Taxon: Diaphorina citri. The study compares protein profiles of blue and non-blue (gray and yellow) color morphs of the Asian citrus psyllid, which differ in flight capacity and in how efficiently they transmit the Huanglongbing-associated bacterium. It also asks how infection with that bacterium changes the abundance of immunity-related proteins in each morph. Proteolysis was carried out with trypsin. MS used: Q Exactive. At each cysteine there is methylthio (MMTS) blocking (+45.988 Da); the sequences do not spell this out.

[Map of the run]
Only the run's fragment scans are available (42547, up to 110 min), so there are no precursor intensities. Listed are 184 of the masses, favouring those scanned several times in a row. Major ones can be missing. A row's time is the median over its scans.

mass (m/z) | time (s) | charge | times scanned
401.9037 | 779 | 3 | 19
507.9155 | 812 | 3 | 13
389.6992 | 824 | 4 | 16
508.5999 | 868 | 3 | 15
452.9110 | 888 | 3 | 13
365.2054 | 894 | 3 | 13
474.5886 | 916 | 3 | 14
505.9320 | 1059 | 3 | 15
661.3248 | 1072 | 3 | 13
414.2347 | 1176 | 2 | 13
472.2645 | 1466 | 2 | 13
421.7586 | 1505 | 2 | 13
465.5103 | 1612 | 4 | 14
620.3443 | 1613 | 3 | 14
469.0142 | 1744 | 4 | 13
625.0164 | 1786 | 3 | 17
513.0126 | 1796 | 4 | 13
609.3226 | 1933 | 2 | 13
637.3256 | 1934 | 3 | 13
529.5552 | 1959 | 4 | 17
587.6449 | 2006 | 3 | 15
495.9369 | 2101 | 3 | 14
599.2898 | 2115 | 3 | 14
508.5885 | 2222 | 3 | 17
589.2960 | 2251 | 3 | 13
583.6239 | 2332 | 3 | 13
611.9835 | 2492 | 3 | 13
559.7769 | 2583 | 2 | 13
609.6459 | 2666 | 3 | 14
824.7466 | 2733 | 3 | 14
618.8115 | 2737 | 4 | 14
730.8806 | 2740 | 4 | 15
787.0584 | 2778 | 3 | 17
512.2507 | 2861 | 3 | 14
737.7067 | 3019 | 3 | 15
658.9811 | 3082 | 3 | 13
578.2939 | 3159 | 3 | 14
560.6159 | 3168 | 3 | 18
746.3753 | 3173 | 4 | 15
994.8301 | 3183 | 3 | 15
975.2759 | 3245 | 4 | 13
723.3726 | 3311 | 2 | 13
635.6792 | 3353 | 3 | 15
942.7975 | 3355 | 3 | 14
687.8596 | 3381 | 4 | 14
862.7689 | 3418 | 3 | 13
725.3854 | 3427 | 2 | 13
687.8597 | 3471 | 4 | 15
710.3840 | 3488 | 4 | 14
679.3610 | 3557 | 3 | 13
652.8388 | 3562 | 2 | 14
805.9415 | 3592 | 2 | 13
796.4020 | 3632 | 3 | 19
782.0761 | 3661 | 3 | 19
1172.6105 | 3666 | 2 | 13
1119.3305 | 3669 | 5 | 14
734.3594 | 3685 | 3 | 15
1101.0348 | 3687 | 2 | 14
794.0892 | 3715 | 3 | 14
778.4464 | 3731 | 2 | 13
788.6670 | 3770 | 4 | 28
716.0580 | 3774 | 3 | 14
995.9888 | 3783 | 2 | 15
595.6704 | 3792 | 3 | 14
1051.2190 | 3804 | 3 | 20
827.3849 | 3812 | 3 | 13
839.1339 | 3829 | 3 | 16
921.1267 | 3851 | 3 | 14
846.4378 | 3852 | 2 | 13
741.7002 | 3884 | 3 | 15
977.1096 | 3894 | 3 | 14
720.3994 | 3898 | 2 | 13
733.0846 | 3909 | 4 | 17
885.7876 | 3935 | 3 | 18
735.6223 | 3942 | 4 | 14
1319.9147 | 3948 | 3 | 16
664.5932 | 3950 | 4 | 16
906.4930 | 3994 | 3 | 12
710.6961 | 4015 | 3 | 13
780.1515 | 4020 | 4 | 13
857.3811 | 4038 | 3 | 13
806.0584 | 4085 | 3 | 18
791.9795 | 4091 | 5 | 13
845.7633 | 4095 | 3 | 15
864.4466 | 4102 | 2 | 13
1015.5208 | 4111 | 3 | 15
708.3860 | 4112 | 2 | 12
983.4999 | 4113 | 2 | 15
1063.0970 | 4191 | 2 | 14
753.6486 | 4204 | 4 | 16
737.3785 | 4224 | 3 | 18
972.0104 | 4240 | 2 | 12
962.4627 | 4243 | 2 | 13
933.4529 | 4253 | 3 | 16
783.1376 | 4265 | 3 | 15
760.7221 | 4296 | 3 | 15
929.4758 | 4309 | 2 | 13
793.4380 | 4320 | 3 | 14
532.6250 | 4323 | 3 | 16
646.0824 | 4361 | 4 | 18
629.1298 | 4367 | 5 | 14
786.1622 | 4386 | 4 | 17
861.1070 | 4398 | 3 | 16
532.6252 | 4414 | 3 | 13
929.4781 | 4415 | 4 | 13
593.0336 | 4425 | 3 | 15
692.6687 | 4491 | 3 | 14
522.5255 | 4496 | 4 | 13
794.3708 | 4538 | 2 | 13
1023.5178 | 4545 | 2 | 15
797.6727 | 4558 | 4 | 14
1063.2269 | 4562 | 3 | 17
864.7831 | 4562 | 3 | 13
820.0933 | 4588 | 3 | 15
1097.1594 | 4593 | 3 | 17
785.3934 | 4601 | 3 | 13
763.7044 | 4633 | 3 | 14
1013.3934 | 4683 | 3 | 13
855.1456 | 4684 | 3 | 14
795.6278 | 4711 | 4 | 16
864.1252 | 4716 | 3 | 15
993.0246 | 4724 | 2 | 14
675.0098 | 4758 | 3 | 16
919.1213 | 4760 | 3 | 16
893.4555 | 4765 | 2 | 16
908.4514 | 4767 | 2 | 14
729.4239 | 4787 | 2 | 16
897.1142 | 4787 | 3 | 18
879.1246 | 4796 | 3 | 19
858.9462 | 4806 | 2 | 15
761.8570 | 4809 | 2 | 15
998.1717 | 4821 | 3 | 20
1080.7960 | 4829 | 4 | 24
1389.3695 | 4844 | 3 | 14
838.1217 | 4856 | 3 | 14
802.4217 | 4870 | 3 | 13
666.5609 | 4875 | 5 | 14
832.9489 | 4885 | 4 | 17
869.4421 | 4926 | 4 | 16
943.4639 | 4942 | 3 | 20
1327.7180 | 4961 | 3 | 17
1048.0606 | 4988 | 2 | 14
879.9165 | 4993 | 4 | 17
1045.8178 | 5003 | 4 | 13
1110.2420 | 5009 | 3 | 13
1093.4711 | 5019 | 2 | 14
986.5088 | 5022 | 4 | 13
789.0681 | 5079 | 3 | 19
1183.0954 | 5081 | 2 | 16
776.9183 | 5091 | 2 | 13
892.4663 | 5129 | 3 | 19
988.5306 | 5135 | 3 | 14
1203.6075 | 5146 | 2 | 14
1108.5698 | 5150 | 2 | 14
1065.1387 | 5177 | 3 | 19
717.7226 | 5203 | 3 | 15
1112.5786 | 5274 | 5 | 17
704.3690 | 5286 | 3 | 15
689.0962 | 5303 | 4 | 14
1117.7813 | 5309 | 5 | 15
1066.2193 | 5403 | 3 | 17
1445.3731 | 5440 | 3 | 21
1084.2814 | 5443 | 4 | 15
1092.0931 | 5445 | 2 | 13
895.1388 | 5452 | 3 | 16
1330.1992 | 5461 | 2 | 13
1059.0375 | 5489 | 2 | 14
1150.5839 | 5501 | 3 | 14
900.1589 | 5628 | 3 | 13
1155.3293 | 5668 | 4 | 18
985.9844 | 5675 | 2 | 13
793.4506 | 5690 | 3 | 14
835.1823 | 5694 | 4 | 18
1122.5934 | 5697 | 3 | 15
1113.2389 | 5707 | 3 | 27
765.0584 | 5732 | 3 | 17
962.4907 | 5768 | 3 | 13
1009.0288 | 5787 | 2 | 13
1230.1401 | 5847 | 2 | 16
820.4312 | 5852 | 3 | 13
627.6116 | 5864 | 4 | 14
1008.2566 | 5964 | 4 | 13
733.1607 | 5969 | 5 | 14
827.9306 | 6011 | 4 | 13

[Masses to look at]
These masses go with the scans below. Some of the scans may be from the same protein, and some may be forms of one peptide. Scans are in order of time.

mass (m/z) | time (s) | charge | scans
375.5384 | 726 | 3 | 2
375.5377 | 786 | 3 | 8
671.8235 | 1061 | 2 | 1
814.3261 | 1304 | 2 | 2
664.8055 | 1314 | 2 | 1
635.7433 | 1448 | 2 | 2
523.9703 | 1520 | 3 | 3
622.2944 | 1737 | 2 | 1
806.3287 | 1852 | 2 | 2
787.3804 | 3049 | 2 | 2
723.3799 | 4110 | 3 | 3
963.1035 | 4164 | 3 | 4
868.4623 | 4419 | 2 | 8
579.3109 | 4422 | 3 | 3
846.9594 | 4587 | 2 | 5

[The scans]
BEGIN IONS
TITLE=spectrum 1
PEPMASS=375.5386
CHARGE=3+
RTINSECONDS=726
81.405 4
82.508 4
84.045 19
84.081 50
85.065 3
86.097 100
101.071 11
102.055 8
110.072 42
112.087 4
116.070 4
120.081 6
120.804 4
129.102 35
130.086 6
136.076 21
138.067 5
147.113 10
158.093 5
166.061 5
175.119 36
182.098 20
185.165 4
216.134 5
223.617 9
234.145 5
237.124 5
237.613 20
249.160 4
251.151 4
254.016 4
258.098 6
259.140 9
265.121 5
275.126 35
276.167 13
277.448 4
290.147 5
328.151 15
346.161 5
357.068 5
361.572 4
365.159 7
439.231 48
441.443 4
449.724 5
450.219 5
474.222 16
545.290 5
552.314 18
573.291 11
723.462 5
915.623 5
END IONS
Candidate peptides:
* HHAQVIYTR - firm, 99%
From: 40S ribosomal protein S25 (LOC103524482, Q0PXX7)
Ion assignments: immonium Q-NH3 (84.05), immonium L/I (86.10), immonium Q (101.07), immonium H (110.07), immonium R-NH3 (112.09), immonium Y (136.08), b2++ (138.07), y1-NH3 (158.09), y1 (175.12), int YT-CO (237.12), b4++ (237.61), y2-NH3 (259.14), int YT (265.12), b2 (275.13), y2 (276.17), b3-H2O (328.15), b3 (346.16), y3 (439.23), b4 (474.22), y4 (552.31), b5 (573.29)

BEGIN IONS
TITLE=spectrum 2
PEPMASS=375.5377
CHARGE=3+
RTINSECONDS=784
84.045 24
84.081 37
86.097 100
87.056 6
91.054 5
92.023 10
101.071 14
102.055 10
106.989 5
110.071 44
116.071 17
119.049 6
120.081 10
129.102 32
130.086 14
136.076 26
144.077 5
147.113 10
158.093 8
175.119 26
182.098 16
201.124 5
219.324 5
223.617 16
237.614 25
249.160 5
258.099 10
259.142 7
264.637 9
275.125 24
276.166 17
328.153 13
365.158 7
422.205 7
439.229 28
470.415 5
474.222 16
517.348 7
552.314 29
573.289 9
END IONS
Same precursor as scan 1. Shared peaks include scan 1's b2, b4, b4++, b5, y1, y2, y3 and y4.
Candidate peptides:
* HHAQVIYTR - firm, 99%
From: 40S ribosomal protein S25 (LOC103524482, Q0PXX7)
Ion assignments: immonium Q-NH3 (84.05), immonium L/I (86.10), immonium Q (101.07), immonium H (110.07), immonium Y (136.08), y1-NH3 (158.09), y1 (175.12), b4++ (237.61), y2-NH3 (259.14), b2 (275.13), y2 (276.17), b3-H2O (328.15), y3-NH3 (422.21), y3 (439.23), b4 (474.22), y4 (552.31), b5 (573.29)

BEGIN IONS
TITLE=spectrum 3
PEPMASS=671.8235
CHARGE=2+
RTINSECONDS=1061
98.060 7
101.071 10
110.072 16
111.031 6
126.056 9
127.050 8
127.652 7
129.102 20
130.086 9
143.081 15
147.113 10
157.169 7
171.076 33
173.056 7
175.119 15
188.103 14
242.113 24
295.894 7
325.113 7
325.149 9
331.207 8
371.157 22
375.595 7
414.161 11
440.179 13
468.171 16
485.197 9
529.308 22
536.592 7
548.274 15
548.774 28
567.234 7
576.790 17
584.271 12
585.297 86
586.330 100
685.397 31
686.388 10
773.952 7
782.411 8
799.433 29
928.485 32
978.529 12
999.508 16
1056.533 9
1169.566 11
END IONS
Candidate peptides: unknown

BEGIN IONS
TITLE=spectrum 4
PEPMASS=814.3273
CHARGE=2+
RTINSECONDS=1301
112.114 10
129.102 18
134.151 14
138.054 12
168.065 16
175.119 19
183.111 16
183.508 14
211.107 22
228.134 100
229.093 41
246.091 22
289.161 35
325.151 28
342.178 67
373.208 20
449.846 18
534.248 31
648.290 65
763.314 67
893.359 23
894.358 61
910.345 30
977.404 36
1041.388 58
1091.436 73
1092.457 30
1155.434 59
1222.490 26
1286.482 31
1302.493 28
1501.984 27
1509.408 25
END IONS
Candidate peptides:
* INNMNM[+15.9949]MDNNMNR - fair, 80%
* INNMNMM[+15.9949]DNNMNR - speculative, 20%
From: Uncharacterized protein MAL13P1.336-like (LOC103523358, A0A3Q0JK32)
Ion assignments under the best match: y1 (175.12), b2-NH3 (211.11), b2 (228.13), int NN (229.09), int NM (246.09), y2 (289.16), b3-NH3 (325.15), b3 (342.18), y4 (534.25), y5 (648.29), y6 (763.31), y7 (894.36), y8 (1041.39), y9-CH4SO (1091.44), y9 (1155.43), y10 (1286.48)

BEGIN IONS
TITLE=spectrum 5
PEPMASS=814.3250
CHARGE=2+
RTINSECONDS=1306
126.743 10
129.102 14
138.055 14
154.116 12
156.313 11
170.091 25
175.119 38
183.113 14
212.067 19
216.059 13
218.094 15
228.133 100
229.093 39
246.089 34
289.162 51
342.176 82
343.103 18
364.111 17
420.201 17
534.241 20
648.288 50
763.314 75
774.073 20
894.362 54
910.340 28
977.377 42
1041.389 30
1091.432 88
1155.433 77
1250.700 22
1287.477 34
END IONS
Candidate peptides:
* INNMNM[+15.9949]MDNNMNR - fair, 70%
* INNMNMM[+15.9949]DNNMNR - speculative, 30%
From: Uncharacterized protein MAL13P1.336-like (LOC103523358, A0A3Q0JK32)
Ion assignments under the best match: y1 (175.12), int NM-CO (218.09), b2 (228.13), int NN (229.09), int NM (246.09), y2 (289.16), b3 (342.18), y3 (420.20), y4 (534.24), y5 (648.29), y6 (763.31), y7 (894.36), y8 (1041.39), y9-CH4SO (1091.43), y9 (1155.43)

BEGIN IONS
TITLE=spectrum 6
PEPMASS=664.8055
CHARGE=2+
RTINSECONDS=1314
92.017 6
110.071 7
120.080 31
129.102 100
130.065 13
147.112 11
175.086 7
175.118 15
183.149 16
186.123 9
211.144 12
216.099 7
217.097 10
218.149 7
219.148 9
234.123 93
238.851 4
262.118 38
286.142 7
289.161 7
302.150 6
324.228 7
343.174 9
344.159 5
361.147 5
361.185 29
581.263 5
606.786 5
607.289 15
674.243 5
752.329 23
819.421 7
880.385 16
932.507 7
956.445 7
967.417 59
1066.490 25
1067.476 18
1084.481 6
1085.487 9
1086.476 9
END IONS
Candidate peptides:
* NFVSQGNYENR picked at isotope +1 - firm, 99%
From: V-type proton ATPase subunit B (LOC103514744, A0A3Q0J9P1)
Ion assignments: immonium F (120.08), y1 (175.12), int SQ (216.10), a2 (234.12), b2 (262.12), y2 (289.16), b3-H2O (343.17), b3-NH3 (344.16), b3 (361.19), y4 (581.26), y6 (752.33), y7 (880.39), y8 (967.42), y9 (1066.49)

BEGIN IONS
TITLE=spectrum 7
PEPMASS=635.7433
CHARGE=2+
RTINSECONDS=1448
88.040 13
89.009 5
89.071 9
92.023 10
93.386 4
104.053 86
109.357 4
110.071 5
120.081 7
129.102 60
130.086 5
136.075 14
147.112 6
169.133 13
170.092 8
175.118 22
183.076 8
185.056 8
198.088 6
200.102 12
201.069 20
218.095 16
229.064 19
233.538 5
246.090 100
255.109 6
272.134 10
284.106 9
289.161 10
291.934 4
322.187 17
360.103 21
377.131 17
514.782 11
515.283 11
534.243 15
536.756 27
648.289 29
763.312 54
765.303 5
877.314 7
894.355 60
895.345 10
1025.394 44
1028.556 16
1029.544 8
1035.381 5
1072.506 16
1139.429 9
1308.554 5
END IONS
Candidate peptides:
* MNMMDNNMNR - firm, 99%
From: Uncharacterized protein MAL13P1.336-like (LOC103523358, A0A3Q0JK32)
Ion assignments: immonium D (88.04), immonium M (104.05), y1 (175.12), a2 (218.10), b2-NH3 (229.06), b2 (246.09), y2-NH3 (272.13), y2 (289.16), b3-NH3 (360.10), b3 (377.13), y4 (534.24), y5 (648.29), y6 (763.31), y7 (894.36), y8 (1025.39), y9 (1139.43)

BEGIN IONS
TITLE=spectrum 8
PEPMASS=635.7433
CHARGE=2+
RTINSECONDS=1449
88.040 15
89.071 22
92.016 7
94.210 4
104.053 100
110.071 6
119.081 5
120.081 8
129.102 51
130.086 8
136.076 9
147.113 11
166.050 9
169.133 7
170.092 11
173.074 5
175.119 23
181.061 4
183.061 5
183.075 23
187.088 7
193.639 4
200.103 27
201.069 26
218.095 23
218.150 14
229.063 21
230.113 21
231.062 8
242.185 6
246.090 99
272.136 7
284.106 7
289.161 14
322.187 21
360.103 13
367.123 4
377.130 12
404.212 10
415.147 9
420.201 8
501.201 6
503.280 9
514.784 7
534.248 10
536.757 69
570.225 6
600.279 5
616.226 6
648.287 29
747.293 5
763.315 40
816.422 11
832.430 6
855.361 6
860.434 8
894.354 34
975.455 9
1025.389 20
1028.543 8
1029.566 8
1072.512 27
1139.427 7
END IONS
The same precursor as scan 7 and at about the same time. Shared peaks include scan 7's y1, y2, y4, y5, y6, y7, y8 and y9.
Candidate peptides:
* MNMMDNNMNR - firm, 99%
From: Uncharacterized protein MAL13P1.336-like (LOC103523358, A0A3Q0JK32)
Ion assignments: immonium D (88.04), immonium M (104.05), y1 (175.12), a2 (218.10), b2-NH3 (229.06), b2 (246.09), y2-NH3 (272.14), y2 (289.16), b3-NH3 (360.10), b3 (377.13), y3 (420.20), y4 (534.25), y9++ (570.23), y5 (648.29), y6 (763.32), y7 (894.35), y8 (1025.39), y9 (1139.43)

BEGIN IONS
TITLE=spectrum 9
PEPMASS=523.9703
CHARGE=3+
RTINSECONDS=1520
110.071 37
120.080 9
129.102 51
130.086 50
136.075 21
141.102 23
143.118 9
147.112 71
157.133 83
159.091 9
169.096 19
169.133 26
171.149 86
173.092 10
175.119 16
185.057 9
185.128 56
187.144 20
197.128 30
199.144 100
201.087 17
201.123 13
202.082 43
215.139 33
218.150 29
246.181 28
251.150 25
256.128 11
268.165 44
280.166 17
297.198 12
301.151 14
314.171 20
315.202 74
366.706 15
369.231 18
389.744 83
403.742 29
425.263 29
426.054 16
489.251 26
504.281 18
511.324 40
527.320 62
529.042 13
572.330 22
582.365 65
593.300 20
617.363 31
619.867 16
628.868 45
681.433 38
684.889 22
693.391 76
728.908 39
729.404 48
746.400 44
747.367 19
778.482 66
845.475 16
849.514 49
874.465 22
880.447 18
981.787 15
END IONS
Candidate peptides:
* LAEIIRPSGNTATVK - firm, 99%
From: Inter-alpha-trypsin inhibitor heavy chain H3-like (LOC103507072, A0A3Q0ITY8)
Ion assignments: y1-H2O (129.10), y1-NH3 (130.09), y1 (147.11), a2 (157.13), b2 (185.13), y4-NH3++ (201.12), y2 (246.18), b3 (314.17), y11++ (572.33), y12-H2O++ (619.87), y12++ (628.87), y13++ (693.39), y14++ (728.91), y14++ iso1 (729.40), y9 (874.47)
Looks chimeric with: VVAPVAPVPAK (2+), giving b2 (199.14), y2 (218.15), y3 (315.20), y5 (511.32), y6 (582.37), y7 (681.43), y8 (778.48), y9 (849.51)

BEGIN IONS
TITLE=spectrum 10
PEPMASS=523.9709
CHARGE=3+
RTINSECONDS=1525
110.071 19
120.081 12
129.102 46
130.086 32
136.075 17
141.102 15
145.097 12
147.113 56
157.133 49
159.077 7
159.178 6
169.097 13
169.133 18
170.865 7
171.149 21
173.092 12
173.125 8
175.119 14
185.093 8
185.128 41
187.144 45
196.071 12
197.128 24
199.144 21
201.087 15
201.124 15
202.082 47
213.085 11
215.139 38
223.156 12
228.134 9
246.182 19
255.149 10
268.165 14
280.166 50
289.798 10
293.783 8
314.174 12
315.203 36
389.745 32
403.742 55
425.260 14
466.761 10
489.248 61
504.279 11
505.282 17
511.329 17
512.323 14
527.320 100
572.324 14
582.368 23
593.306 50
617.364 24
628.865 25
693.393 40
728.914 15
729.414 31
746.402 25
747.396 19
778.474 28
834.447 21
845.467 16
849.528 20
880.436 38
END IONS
The same precursor as scan 9 and at about the same time. Recurring here: that scan's b2, b3, y1, y2, y11++, y12++, y13++ and y14++.
Candidate peptides:
* LAEIIRPSGNTATVK - good, 90%
From: Inter-alpha-trypsin inhibitor heavy chain H3-like (LOC103507072, A0A3Q0ITY8)
Ion assignments: y1-H2O (129.10), y1-NH3 (130.09), y1 (147.11), a2 (157.13), b2 (185.13), y4-NH3++ (201.12), y2 (246.18), b3 (314.17), int EIIR (512.32), y11++ (572.32), y12++ (628.87), y13++ (693.39), y14++ (728.91)

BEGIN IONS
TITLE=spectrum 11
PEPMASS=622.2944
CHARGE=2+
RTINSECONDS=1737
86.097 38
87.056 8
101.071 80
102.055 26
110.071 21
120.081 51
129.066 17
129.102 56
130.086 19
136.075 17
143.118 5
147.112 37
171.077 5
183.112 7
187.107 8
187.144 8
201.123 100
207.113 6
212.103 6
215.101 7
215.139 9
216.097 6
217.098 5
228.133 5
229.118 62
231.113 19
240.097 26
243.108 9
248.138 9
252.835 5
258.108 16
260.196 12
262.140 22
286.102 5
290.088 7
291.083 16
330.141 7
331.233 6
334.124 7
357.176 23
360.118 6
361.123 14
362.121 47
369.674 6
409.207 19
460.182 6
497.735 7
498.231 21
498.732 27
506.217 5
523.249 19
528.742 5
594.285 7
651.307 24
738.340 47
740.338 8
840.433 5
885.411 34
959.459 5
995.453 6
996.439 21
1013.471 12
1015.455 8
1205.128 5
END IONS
Candidate peptides:
* VEQFSGANFDK picked at isotope +2 - firm, 99%
From: Thioredoxin-2-like isoform X1 (LOC103521994, A0A1S3DNH4)
Ion assignments: immonium N (87.06), immonium Q (101.07), immonium E (102.06), immonium F (120.08), int GA (129.07), y1-H2O (129.10), y1-NH3 (130.09), y1 (147.11), a2 (201.12), int SGA (216.10), b2 (229.12), int EQ-H2O (240.10), int GAN (243.11), int EQ (258.11), y2 (262.14), int SGAN (330.14), b3 (357.18), y7++ (369.67), y3 (409.21), y9-H2O++ (498.23), y9-H2O++ iso1 (498.73), y4 (523.25), y5 (594.29), y6 (651.31), y7 (738.34), y8 (885.41), y9-H2O (995.45), y9-NH3 (996.44), y9 (1013.47)

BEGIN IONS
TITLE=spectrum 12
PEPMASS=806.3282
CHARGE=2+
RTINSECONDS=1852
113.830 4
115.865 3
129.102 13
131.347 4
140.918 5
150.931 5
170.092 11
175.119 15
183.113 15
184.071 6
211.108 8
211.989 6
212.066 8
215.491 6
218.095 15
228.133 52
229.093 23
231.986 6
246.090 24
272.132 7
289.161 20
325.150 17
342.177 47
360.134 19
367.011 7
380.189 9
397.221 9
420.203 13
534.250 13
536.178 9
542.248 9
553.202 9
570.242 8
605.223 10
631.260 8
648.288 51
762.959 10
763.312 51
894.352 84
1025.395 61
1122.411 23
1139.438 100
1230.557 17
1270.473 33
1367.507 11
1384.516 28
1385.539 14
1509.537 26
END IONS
Relative to scan 7, the neutral mass is about 341.17 Da heavier. Recurring here: that scan's y1, y2, y4, y5, y6, y7, y8 and y9.
Candidate peptides:
* INNMNMMDNNMNR - firm, 99%
From: Uncharacterized protein MAL13P1.336-like (LOC103523358, A0A3Q0JK32)
Ion assignments: y1 (175.12), b2-NH3 (211.11), int NM-CO (218.10), b2 (228.13), int NN (229.09), int NM (246.09), y2-NH3 (272.13), y2 (289.16), b3-NH3 (325.15), b3 (342.18), int NNM (360.13), y3 (420.20), y4 (534.25), y5-NH3 (631.26), y5 (648.29), y6 (763.31), y7 (894.35), y8 (1025.40), y9-NH3 (1122.41), y9 (1139.44), y10 (1270.47), y11-NH3 (1367.51), y11 (1384.52)

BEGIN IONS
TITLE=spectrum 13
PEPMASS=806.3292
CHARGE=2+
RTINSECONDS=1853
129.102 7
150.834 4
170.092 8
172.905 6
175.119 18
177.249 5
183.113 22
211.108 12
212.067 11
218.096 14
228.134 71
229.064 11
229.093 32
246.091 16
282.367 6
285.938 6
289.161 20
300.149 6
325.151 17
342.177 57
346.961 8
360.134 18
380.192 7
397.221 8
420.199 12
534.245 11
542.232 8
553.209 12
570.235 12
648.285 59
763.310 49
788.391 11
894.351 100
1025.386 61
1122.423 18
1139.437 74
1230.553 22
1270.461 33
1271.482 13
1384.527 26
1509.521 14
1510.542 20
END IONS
The same precursor as scan 12 and at about the same time. Shared peaks include that scan's y4, y5, y6, y7, y8, y9, y10 and y11.
Candidate peptides:
* INNMNMMDNNMNR - firm, 99%
From: Uncharacterized protein MAL13P1.336-like (LOC103523358, A0A3Q0JK32)
Ion assignments: y1 (175.12), b2-NH3 (211.11), int NM-CO (218.10), b2 (228.13), int NN (229.09), int NM (246.09), y2 (289.16), b3-NH3 (325.15), b3 (342.18), int NNM (360.13), y3 (420.20), y4 (534.25), b5-NH3 (570.24), y5 (648.29), y6 (763.31), y7 (894.35), y8 (1025.39), y9-NH3 (1122.42), y9 (1139.44), y10 (1270.46), y11 (1384.53)

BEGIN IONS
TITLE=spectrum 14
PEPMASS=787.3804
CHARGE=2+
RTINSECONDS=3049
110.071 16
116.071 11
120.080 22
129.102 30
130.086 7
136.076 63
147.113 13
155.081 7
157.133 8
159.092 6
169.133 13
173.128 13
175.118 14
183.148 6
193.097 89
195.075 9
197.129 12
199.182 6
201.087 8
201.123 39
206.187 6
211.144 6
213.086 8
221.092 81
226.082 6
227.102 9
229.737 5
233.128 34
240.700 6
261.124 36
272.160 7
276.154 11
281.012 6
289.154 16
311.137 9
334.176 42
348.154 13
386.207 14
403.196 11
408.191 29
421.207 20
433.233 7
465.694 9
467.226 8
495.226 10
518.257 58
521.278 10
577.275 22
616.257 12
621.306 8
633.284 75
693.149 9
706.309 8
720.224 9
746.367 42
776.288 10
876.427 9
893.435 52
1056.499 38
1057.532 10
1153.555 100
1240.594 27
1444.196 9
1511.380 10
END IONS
Candidate peptides: unidentified

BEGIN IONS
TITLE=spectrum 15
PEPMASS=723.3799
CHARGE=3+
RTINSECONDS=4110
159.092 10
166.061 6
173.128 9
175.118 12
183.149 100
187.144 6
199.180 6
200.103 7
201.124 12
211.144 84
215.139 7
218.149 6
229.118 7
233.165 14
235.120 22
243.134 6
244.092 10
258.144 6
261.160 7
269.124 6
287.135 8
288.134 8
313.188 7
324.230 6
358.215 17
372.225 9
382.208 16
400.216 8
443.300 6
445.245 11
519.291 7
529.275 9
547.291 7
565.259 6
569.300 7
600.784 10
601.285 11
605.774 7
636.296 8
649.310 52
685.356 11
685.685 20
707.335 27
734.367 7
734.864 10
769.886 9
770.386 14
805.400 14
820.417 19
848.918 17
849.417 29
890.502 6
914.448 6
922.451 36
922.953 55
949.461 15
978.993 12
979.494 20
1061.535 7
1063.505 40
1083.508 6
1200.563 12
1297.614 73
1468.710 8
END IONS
Candidate peptides: no confident match
A peptide near this m/z would explain some peaks: IPIFSAAGLPHNEIAAQICR (3+), giving y1 (175.12), b2 (211.14), b3 (324.23), y4 (565.26), y5 (636.30), y6 (707.34), y7 (820.42), y8 (949.46), y9 (1063.51), y10 (1200.56), y11 (1297.61)

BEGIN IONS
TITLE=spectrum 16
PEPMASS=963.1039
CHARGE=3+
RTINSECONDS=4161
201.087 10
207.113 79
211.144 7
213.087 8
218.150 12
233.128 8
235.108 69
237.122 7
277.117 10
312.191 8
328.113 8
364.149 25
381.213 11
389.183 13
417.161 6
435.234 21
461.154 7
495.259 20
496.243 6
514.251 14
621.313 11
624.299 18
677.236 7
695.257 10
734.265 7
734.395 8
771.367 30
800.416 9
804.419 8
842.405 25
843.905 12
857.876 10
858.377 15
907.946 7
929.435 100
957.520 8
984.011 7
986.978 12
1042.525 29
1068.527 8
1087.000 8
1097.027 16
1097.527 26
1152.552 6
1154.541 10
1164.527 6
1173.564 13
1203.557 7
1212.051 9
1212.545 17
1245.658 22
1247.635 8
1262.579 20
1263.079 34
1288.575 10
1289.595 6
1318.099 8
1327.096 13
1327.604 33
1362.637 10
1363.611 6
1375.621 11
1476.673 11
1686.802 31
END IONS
Candidate peptides:
* YAETDDGYGTKPLTSDMISAFENYAK - firm, 99%
From: Inter-alpha-trypsin inhibitor heavy chain H3-like (LOC103507072, A0A3Q0ITY8)
Ion assignments: int AE (201.09), a2 (207.11), int PL (211.14), y2 (218.15), b2 (235.11), int FE (277.12), int PLT (312.19), b3 (364.15), y3 (381.21), int AETD (417.16), int ETDD (461.15), y4 (495.26), int PLTSD (514.25), y5 (624.30), b6-H2O (677.24), b6 (695.26), b7-H2O (734.27), y6 (771.37), y7 (842.41), y15++ (843.91), b16++ (857.88), b16++ iso1 (858.38), y16++ (907.95), y8 (929.44), y18++ (986.98), y9 (1042.53), y19++ (1068.53), y20++ (1097.03), y20++ iso1 (1097.53), y21++ (1154.54), y10 (1173.56), y22-NH3++ (1203.56), y22++ (1212.05), y22++ iso1 (1212.55), y23++ (1262.58), y23++ iso1 (1263.08), y11 (1288.58), y24-H2O++ (1318.10), y24++ (1327.10), y24++ iso1 (1327.60), y25++ (1362.64), y12 (1375.62), y13 (1476.67), y15 (1686.80)

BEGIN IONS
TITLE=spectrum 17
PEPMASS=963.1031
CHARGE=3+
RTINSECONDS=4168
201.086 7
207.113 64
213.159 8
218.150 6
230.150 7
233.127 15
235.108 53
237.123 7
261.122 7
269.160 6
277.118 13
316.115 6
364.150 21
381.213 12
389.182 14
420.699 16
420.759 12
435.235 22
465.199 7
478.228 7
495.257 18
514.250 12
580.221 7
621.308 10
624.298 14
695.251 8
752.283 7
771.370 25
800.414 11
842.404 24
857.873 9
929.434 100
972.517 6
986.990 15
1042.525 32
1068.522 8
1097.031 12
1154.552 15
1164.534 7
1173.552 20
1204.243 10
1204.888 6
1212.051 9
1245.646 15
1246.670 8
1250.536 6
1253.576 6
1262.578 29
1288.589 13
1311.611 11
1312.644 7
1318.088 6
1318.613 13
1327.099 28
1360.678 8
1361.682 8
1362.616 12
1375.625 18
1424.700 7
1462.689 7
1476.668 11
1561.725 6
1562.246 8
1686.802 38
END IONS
The same precursor as scan 16 and at about the same time. The peaks in common include scan 16's y18++, y19++, y20++, y21++, y22++, y23++, y24++ and y25++.
Candidate peptides:
* YAETDDGYGTKPLTSDMISAFENYAK - firm, 99%
From: Inter-alpha-trypsin inhibitor heavy chain H3-like (LOC103507072, A0A3Q0ITY8)
Ion assignments: int AE (201.09), a2 (207.11), y2 (218.15), int TK (230.15), b2 (235.11), int FE (277.12), b3 (364.15), y3 (381.21), b4 (465.20), y4-NH3 (478.23), y4 (495.26), int PLTSD (514.25), b5 (580.22), y5 (624.30), b6 (695.25), b7 (752.28), y6 (771.37), y7 (842.40), b16++ (857.87), y8 (929.43), y18++ (986.99), y9 (1042.53), y19++ (1068.52), y20++ (1097.03), y21++ (1154.55), y10 (1173.55), y22++ (1212.05), y23-H2O++ (1253.58), y23++ (1262.58), y11 (1288.59), y24-H2O++ (1318.09), y24++ (1327.10), y25++ (1362.62), y12 (1375.63), y13 (1476.67), y15 (1686.80)

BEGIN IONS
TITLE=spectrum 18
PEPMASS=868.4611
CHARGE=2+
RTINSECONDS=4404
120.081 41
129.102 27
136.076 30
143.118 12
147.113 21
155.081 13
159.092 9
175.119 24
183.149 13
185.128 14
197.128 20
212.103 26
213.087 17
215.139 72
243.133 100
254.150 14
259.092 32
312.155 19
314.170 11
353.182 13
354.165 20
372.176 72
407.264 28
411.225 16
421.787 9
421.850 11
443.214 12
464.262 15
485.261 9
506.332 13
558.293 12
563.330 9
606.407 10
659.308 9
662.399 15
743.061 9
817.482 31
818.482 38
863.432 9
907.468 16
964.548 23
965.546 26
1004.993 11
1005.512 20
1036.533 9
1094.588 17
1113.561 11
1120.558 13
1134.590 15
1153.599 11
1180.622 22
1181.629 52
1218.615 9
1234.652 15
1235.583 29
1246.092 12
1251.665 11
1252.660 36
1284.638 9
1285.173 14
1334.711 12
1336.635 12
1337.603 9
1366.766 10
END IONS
Candidate peptides:
* IEELASEFPDVVFLK - firm, 99%
From: Thioredoxin-2-like isoform X1 (LOC103521994, A0A1S3DNH4)
Ion assignments: immonium F (120.08), y1-H2O (129.10), y1 (147.11), a2 (215.14), b2 (243.13), int PDV (312.16), int ELA (314.17), b3-H2O (354.17), b3 (372.18), y3 (407.26), int PDVV (411.23), int EELA (443.21), b4 (485.26), y4 (506.33), int PDVVF (558.29), y7 (817.48), y8 (964.55), y8 iso1 (965.55), y10 (1180.62), y11 (1251.67)

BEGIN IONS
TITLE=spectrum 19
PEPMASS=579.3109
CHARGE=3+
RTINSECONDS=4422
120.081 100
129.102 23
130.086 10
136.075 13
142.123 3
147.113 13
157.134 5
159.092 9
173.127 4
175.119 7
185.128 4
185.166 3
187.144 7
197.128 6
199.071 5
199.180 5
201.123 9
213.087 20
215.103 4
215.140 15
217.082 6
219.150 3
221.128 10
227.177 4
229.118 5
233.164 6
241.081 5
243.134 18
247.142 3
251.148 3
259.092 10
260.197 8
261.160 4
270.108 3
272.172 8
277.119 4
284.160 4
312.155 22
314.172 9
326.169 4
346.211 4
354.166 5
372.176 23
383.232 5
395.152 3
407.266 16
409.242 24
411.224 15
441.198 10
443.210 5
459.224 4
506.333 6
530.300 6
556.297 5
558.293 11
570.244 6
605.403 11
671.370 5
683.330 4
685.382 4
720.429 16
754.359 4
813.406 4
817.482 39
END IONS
Same neutral mass as scan 18, at another charge and at about the same time. Recurring here: that scan's b2, b3, y1, y3, y4 and y7.
Candidate peptides:
* IEELASEFPDVVFLK - firm, 99%
From: Thioredoxin-2-like isoform X1 (LOC103521994, A0A1S3DNH4)
Ion assignments: immonium F (120.08), y1-H2O (129.10), y1-NH3 (130.09), y1 (147.11), int LA-CO (157.13), int LA (185.13), int SE-H2O (199.07), int PD (213.09), int DV (215.10), a2 (215.14), int SE (217.08), int VF-CO (219.15), int FL-CO (233.16), int EE-H2O (241.08), b2 (243.13), int VF (247.14), int EE (259.09), y2 (260.20), int FL (261.16), int EF (277.12), int PDV (312.16), int ELA (314.17), int VVF (346.21), b3-H2O (354.17), b3 (372.18), y3 (407.27), y7++ (409.24), int PDVV (411.22), int EELA (443.21), int FPDV (459.22), y4 (506.33), b5 (556.30), int PDVVF (558.29), y5 (605.40), y6 (720.43), b7-H2O (754.36), y7 (817.48)

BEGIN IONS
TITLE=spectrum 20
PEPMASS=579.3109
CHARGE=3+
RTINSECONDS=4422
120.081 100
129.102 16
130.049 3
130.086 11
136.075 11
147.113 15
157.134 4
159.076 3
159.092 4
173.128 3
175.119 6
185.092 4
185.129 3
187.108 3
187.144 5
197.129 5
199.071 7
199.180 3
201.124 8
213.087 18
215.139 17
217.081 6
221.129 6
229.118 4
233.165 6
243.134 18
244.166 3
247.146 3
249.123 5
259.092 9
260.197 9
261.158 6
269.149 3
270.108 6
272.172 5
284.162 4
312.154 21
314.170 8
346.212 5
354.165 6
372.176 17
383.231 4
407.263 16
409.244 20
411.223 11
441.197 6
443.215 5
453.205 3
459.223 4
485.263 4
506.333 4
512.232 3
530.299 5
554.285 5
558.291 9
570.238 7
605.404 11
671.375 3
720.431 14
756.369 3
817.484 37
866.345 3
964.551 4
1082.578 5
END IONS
The same precursor as scan 19 and at about the same time. Recurring here: that scan's y1, y2, y3, y4, y5, y6, y7 and y7++.
Candidate peptides:
* IEELASEFPDVVFLK - firm, 99%
From: Thioredoxin-2-like isoform X1 (LOC103521994, A0A1S3DNH4)
Ion assignments: immonium F (120.08), y1-H2O (129.10), y1-NH3 (130.09), y1 (147.11), int LA-CO (157.13), int AS (159.08), int PD-CO (185.09), int LA (185.13), int SE-H2O (199.07), int PD (213.09), a2 (215.14), int SE (217.08), int FL-CO (233.17), b2 (243.13), int VF (247.15), int EE (259.09), y2 (260.20), int FL (261.16), int PDV (312.15), int ELA (314.17), int VVF (346.21), b3-H2O (354.17), b3 (372.18), y3 (407.26), y7++ (409.24), int PDVV (411.22), int EELA (443.22), int FPDV (459.22), b4 (485.26), y4 (506.33), int PDVVF (558.29), y5 (605.40), int PDVVFL (671.38), y6 (720.43), y7 (817.48), y8 (964.55)

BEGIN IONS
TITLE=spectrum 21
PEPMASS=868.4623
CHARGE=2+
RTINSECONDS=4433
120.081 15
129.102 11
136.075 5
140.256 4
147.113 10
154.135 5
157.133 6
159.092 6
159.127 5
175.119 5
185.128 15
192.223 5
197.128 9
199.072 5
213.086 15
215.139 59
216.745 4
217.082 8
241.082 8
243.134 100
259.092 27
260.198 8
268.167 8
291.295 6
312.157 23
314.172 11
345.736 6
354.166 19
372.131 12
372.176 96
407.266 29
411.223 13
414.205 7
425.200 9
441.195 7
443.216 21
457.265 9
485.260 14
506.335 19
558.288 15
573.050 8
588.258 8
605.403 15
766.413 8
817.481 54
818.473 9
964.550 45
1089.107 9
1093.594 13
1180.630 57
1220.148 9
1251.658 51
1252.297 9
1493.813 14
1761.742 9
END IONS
The same neutral mass as scan 19, in a different charge state and at about the same time. The peaks in common include scan 19's b2, b3, y1, y2, y3, y4, y5 and y7.
Candidate peptides:
* IEELASEFPDVVFLK - firm, 99%
From: Thioredoxin-2-like isoform X1 (LOC103521994, A0A1S3DNH4)
Ion assignments: immonium F (120.08), y1-H2O (129.10), y1 (147.11), int LA-CO (157.13), int LA (185.13), int SE-H2O (199.07), int PD (213.09), a2 (215.14), int SE (217.08), int EE-H2O (241.08), b2 (243.13), int EE (259.09), y2 (260.20), int PDV (312.16), int ELA (314.17), b3-H2O (354.17), b3 (372.18), y3 (407.27), int PDVV (411.22), int EELA (443.22), a4 (457.27), b4 (485.26), y4 (506.34), int PDVVF (558.29), y5 (605.40), y7 (817.48), y8 (964.55), y9 (1093.59), y10 (1180.63), y11 (1251.66)

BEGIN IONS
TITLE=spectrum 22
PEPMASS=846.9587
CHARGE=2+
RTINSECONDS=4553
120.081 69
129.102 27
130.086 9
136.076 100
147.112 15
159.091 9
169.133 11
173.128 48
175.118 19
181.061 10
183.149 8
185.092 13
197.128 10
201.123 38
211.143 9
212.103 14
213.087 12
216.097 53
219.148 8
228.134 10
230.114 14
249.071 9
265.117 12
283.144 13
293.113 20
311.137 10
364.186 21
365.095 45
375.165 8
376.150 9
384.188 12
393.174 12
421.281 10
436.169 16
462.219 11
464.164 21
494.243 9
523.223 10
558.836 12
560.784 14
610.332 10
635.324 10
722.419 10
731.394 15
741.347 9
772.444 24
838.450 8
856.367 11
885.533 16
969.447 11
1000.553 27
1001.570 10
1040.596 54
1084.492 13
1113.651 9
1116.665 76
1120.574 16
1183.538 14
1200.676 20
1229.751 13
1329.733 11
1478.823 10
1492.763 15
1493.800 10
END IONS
Candidate peptides:
* TVYESLDIGWQLLR - good, 90%
From: V-type proton ATPase subunit B (LOC103514744, A0A3Q0J9P1)
Ion assignments: immonium Y (136.08), immonium W (159.09), a2 (173.13), y1 (175.12), b2 (201.12), b3 (364.19), y6 (772.44), p-NH3++ (838.45), y7 (885.53), y8 (1000.55), y9 (1113.65), y10 (1200.68), y11 (1329.73), y12 (1492.76)

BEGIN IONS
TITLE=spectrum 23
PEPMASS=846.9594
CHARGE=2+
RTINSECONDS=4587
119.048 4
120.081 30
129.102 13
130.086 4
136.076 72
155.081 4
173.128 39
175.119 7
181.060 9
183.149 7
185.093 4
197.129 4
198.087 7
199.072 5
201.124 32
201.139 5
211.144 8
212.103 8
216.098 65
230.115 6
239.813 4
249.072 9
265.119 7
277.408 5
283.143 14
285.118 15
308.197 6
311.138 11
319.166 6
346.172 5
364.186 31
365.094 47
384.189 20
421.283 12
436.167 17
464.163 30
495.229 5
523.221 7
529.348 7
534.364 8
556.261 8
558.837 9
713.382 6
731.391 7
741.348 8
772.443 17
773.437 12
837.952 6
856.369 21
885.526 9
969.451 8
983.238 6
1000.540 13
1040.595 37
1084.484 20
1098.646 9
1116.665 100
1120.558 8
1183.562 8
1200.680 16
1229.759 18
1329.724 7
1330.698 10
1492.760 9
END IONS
Same precursor as scan 22. Shared peaks include scan 22's b3, y1, y6, y7, y8, y10, y11 and y12.
Candidate peptides:
* TVYESLDIGWQLLR - good, 90%
From: V-type proton ATPase subunit B (LOC103514744, A0A3Q0J9P1)
Ion assignments: immonium Y (136.08), a2 (173.13), y1 (175.12), b2 (201.12), b3-H2O (346.17), b3 (364.19), y4 (529.35), y6 (772.44), p-H2O++ (837.95), y7 (885.53), y8 (1000.54), y10 (1200.68), y11 (1329.72), y12 (1492.76)

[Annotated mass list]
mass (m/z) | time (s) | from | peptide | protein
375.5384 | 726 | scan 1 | HHAQVIYTR | 40S ribosomal protein S25 (Q0PXX7)
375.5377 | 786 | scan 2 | HHAQVIYTR | 40S ribosomal protein S25 (Q0PXX7)
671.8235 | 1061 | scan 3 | no label | -
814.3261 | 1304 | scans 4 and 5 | INNMNM[+15.9949]MDNNMNR (site uncertain) | Uncharacterized protein MAL13P1.336-like (A0A3Q0JK32)
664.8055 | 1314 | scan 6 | NFVSQGNYENR picked at isotope +1 | V-type proton ATPase subunit B (A0A3Q0J9P1)
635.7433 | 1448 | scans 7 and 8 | MNMMDNNMNR | Uncharacterized protein MAL13P1.336-like (A0A3Q0JK32)
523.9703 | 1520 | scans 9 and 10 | LAEIIRPSGNTATVK | Inter-alpha-trypsin inhibitor heavy chain H3-like (A0A3Q0ITY8)
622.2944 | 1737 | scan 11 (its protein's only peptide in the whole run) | VEQFSGANFDK picked at isotope +2 | Thioredoxin-2-like isoform X1 (A0A1S3DNH4) (rests on one peptide)
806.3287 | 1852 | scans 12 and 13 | INNMNMMDNNMNR | Uncharacterized protein MAL13P1.336-like (A0A3Q0JK32)
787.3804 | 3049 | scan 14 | no label | -
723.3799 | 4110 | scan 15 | no label | -
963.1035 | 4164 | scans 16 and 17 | YAETDDGYGTKPLTSDMISAFENYAK | Inter-alpha-trypsin inhibitor heavy chain H3-like (A0A3Q0ITY8)
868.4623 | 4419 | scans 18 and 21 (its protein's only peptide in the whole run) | IEELASEFPDVVFLK | Thioredoxin-2-like isoform X1 (A0A1S3DNH4) (rests on one peptide)
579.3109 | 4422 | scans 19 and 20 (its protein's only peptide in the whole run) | IEELASEFPDVVFLK | Thioredoxin-2-like isoform X1 (A0A1S3DNH4) (rests on one peptide)
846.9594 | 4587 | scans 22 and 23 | TVYESLDIGWQLLR | V-type proton ATPase subunit B (A0A3Q0J9P1)

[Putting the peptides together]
- Scans 4, 5, 7, 8, 12 and 13: 2 peptides of Uncharacterized protein MAL13P1.336-like (LOC103523358, A0A3Q0JK32). These scans cover residues 7-19 of its 278 residues.
- Scans 6, 22 and 23: 2 peptides of V-type proton ATPase subunit B (LOC103514744, A0A3Q0J9P1). These scans cover residues 104-128 of its 157 residues.
- Scans 9, 10, 16 and 17: 2 peptides of Inter-alpha-trypsin inhibitor heavy chain H3-like (LOC103507072, A0A3Q0ITY8). These scans cover residues 213-227 and 763-788 of its 845 residues.
- Scans 11, 18, 19, 20 and 21: 2 peptides of Thioredoxin-2-like isoform X1 (LOC103521994, A0A1S3DNH4). These scans cover residues 51-65 and 95-105 of its 115 residues.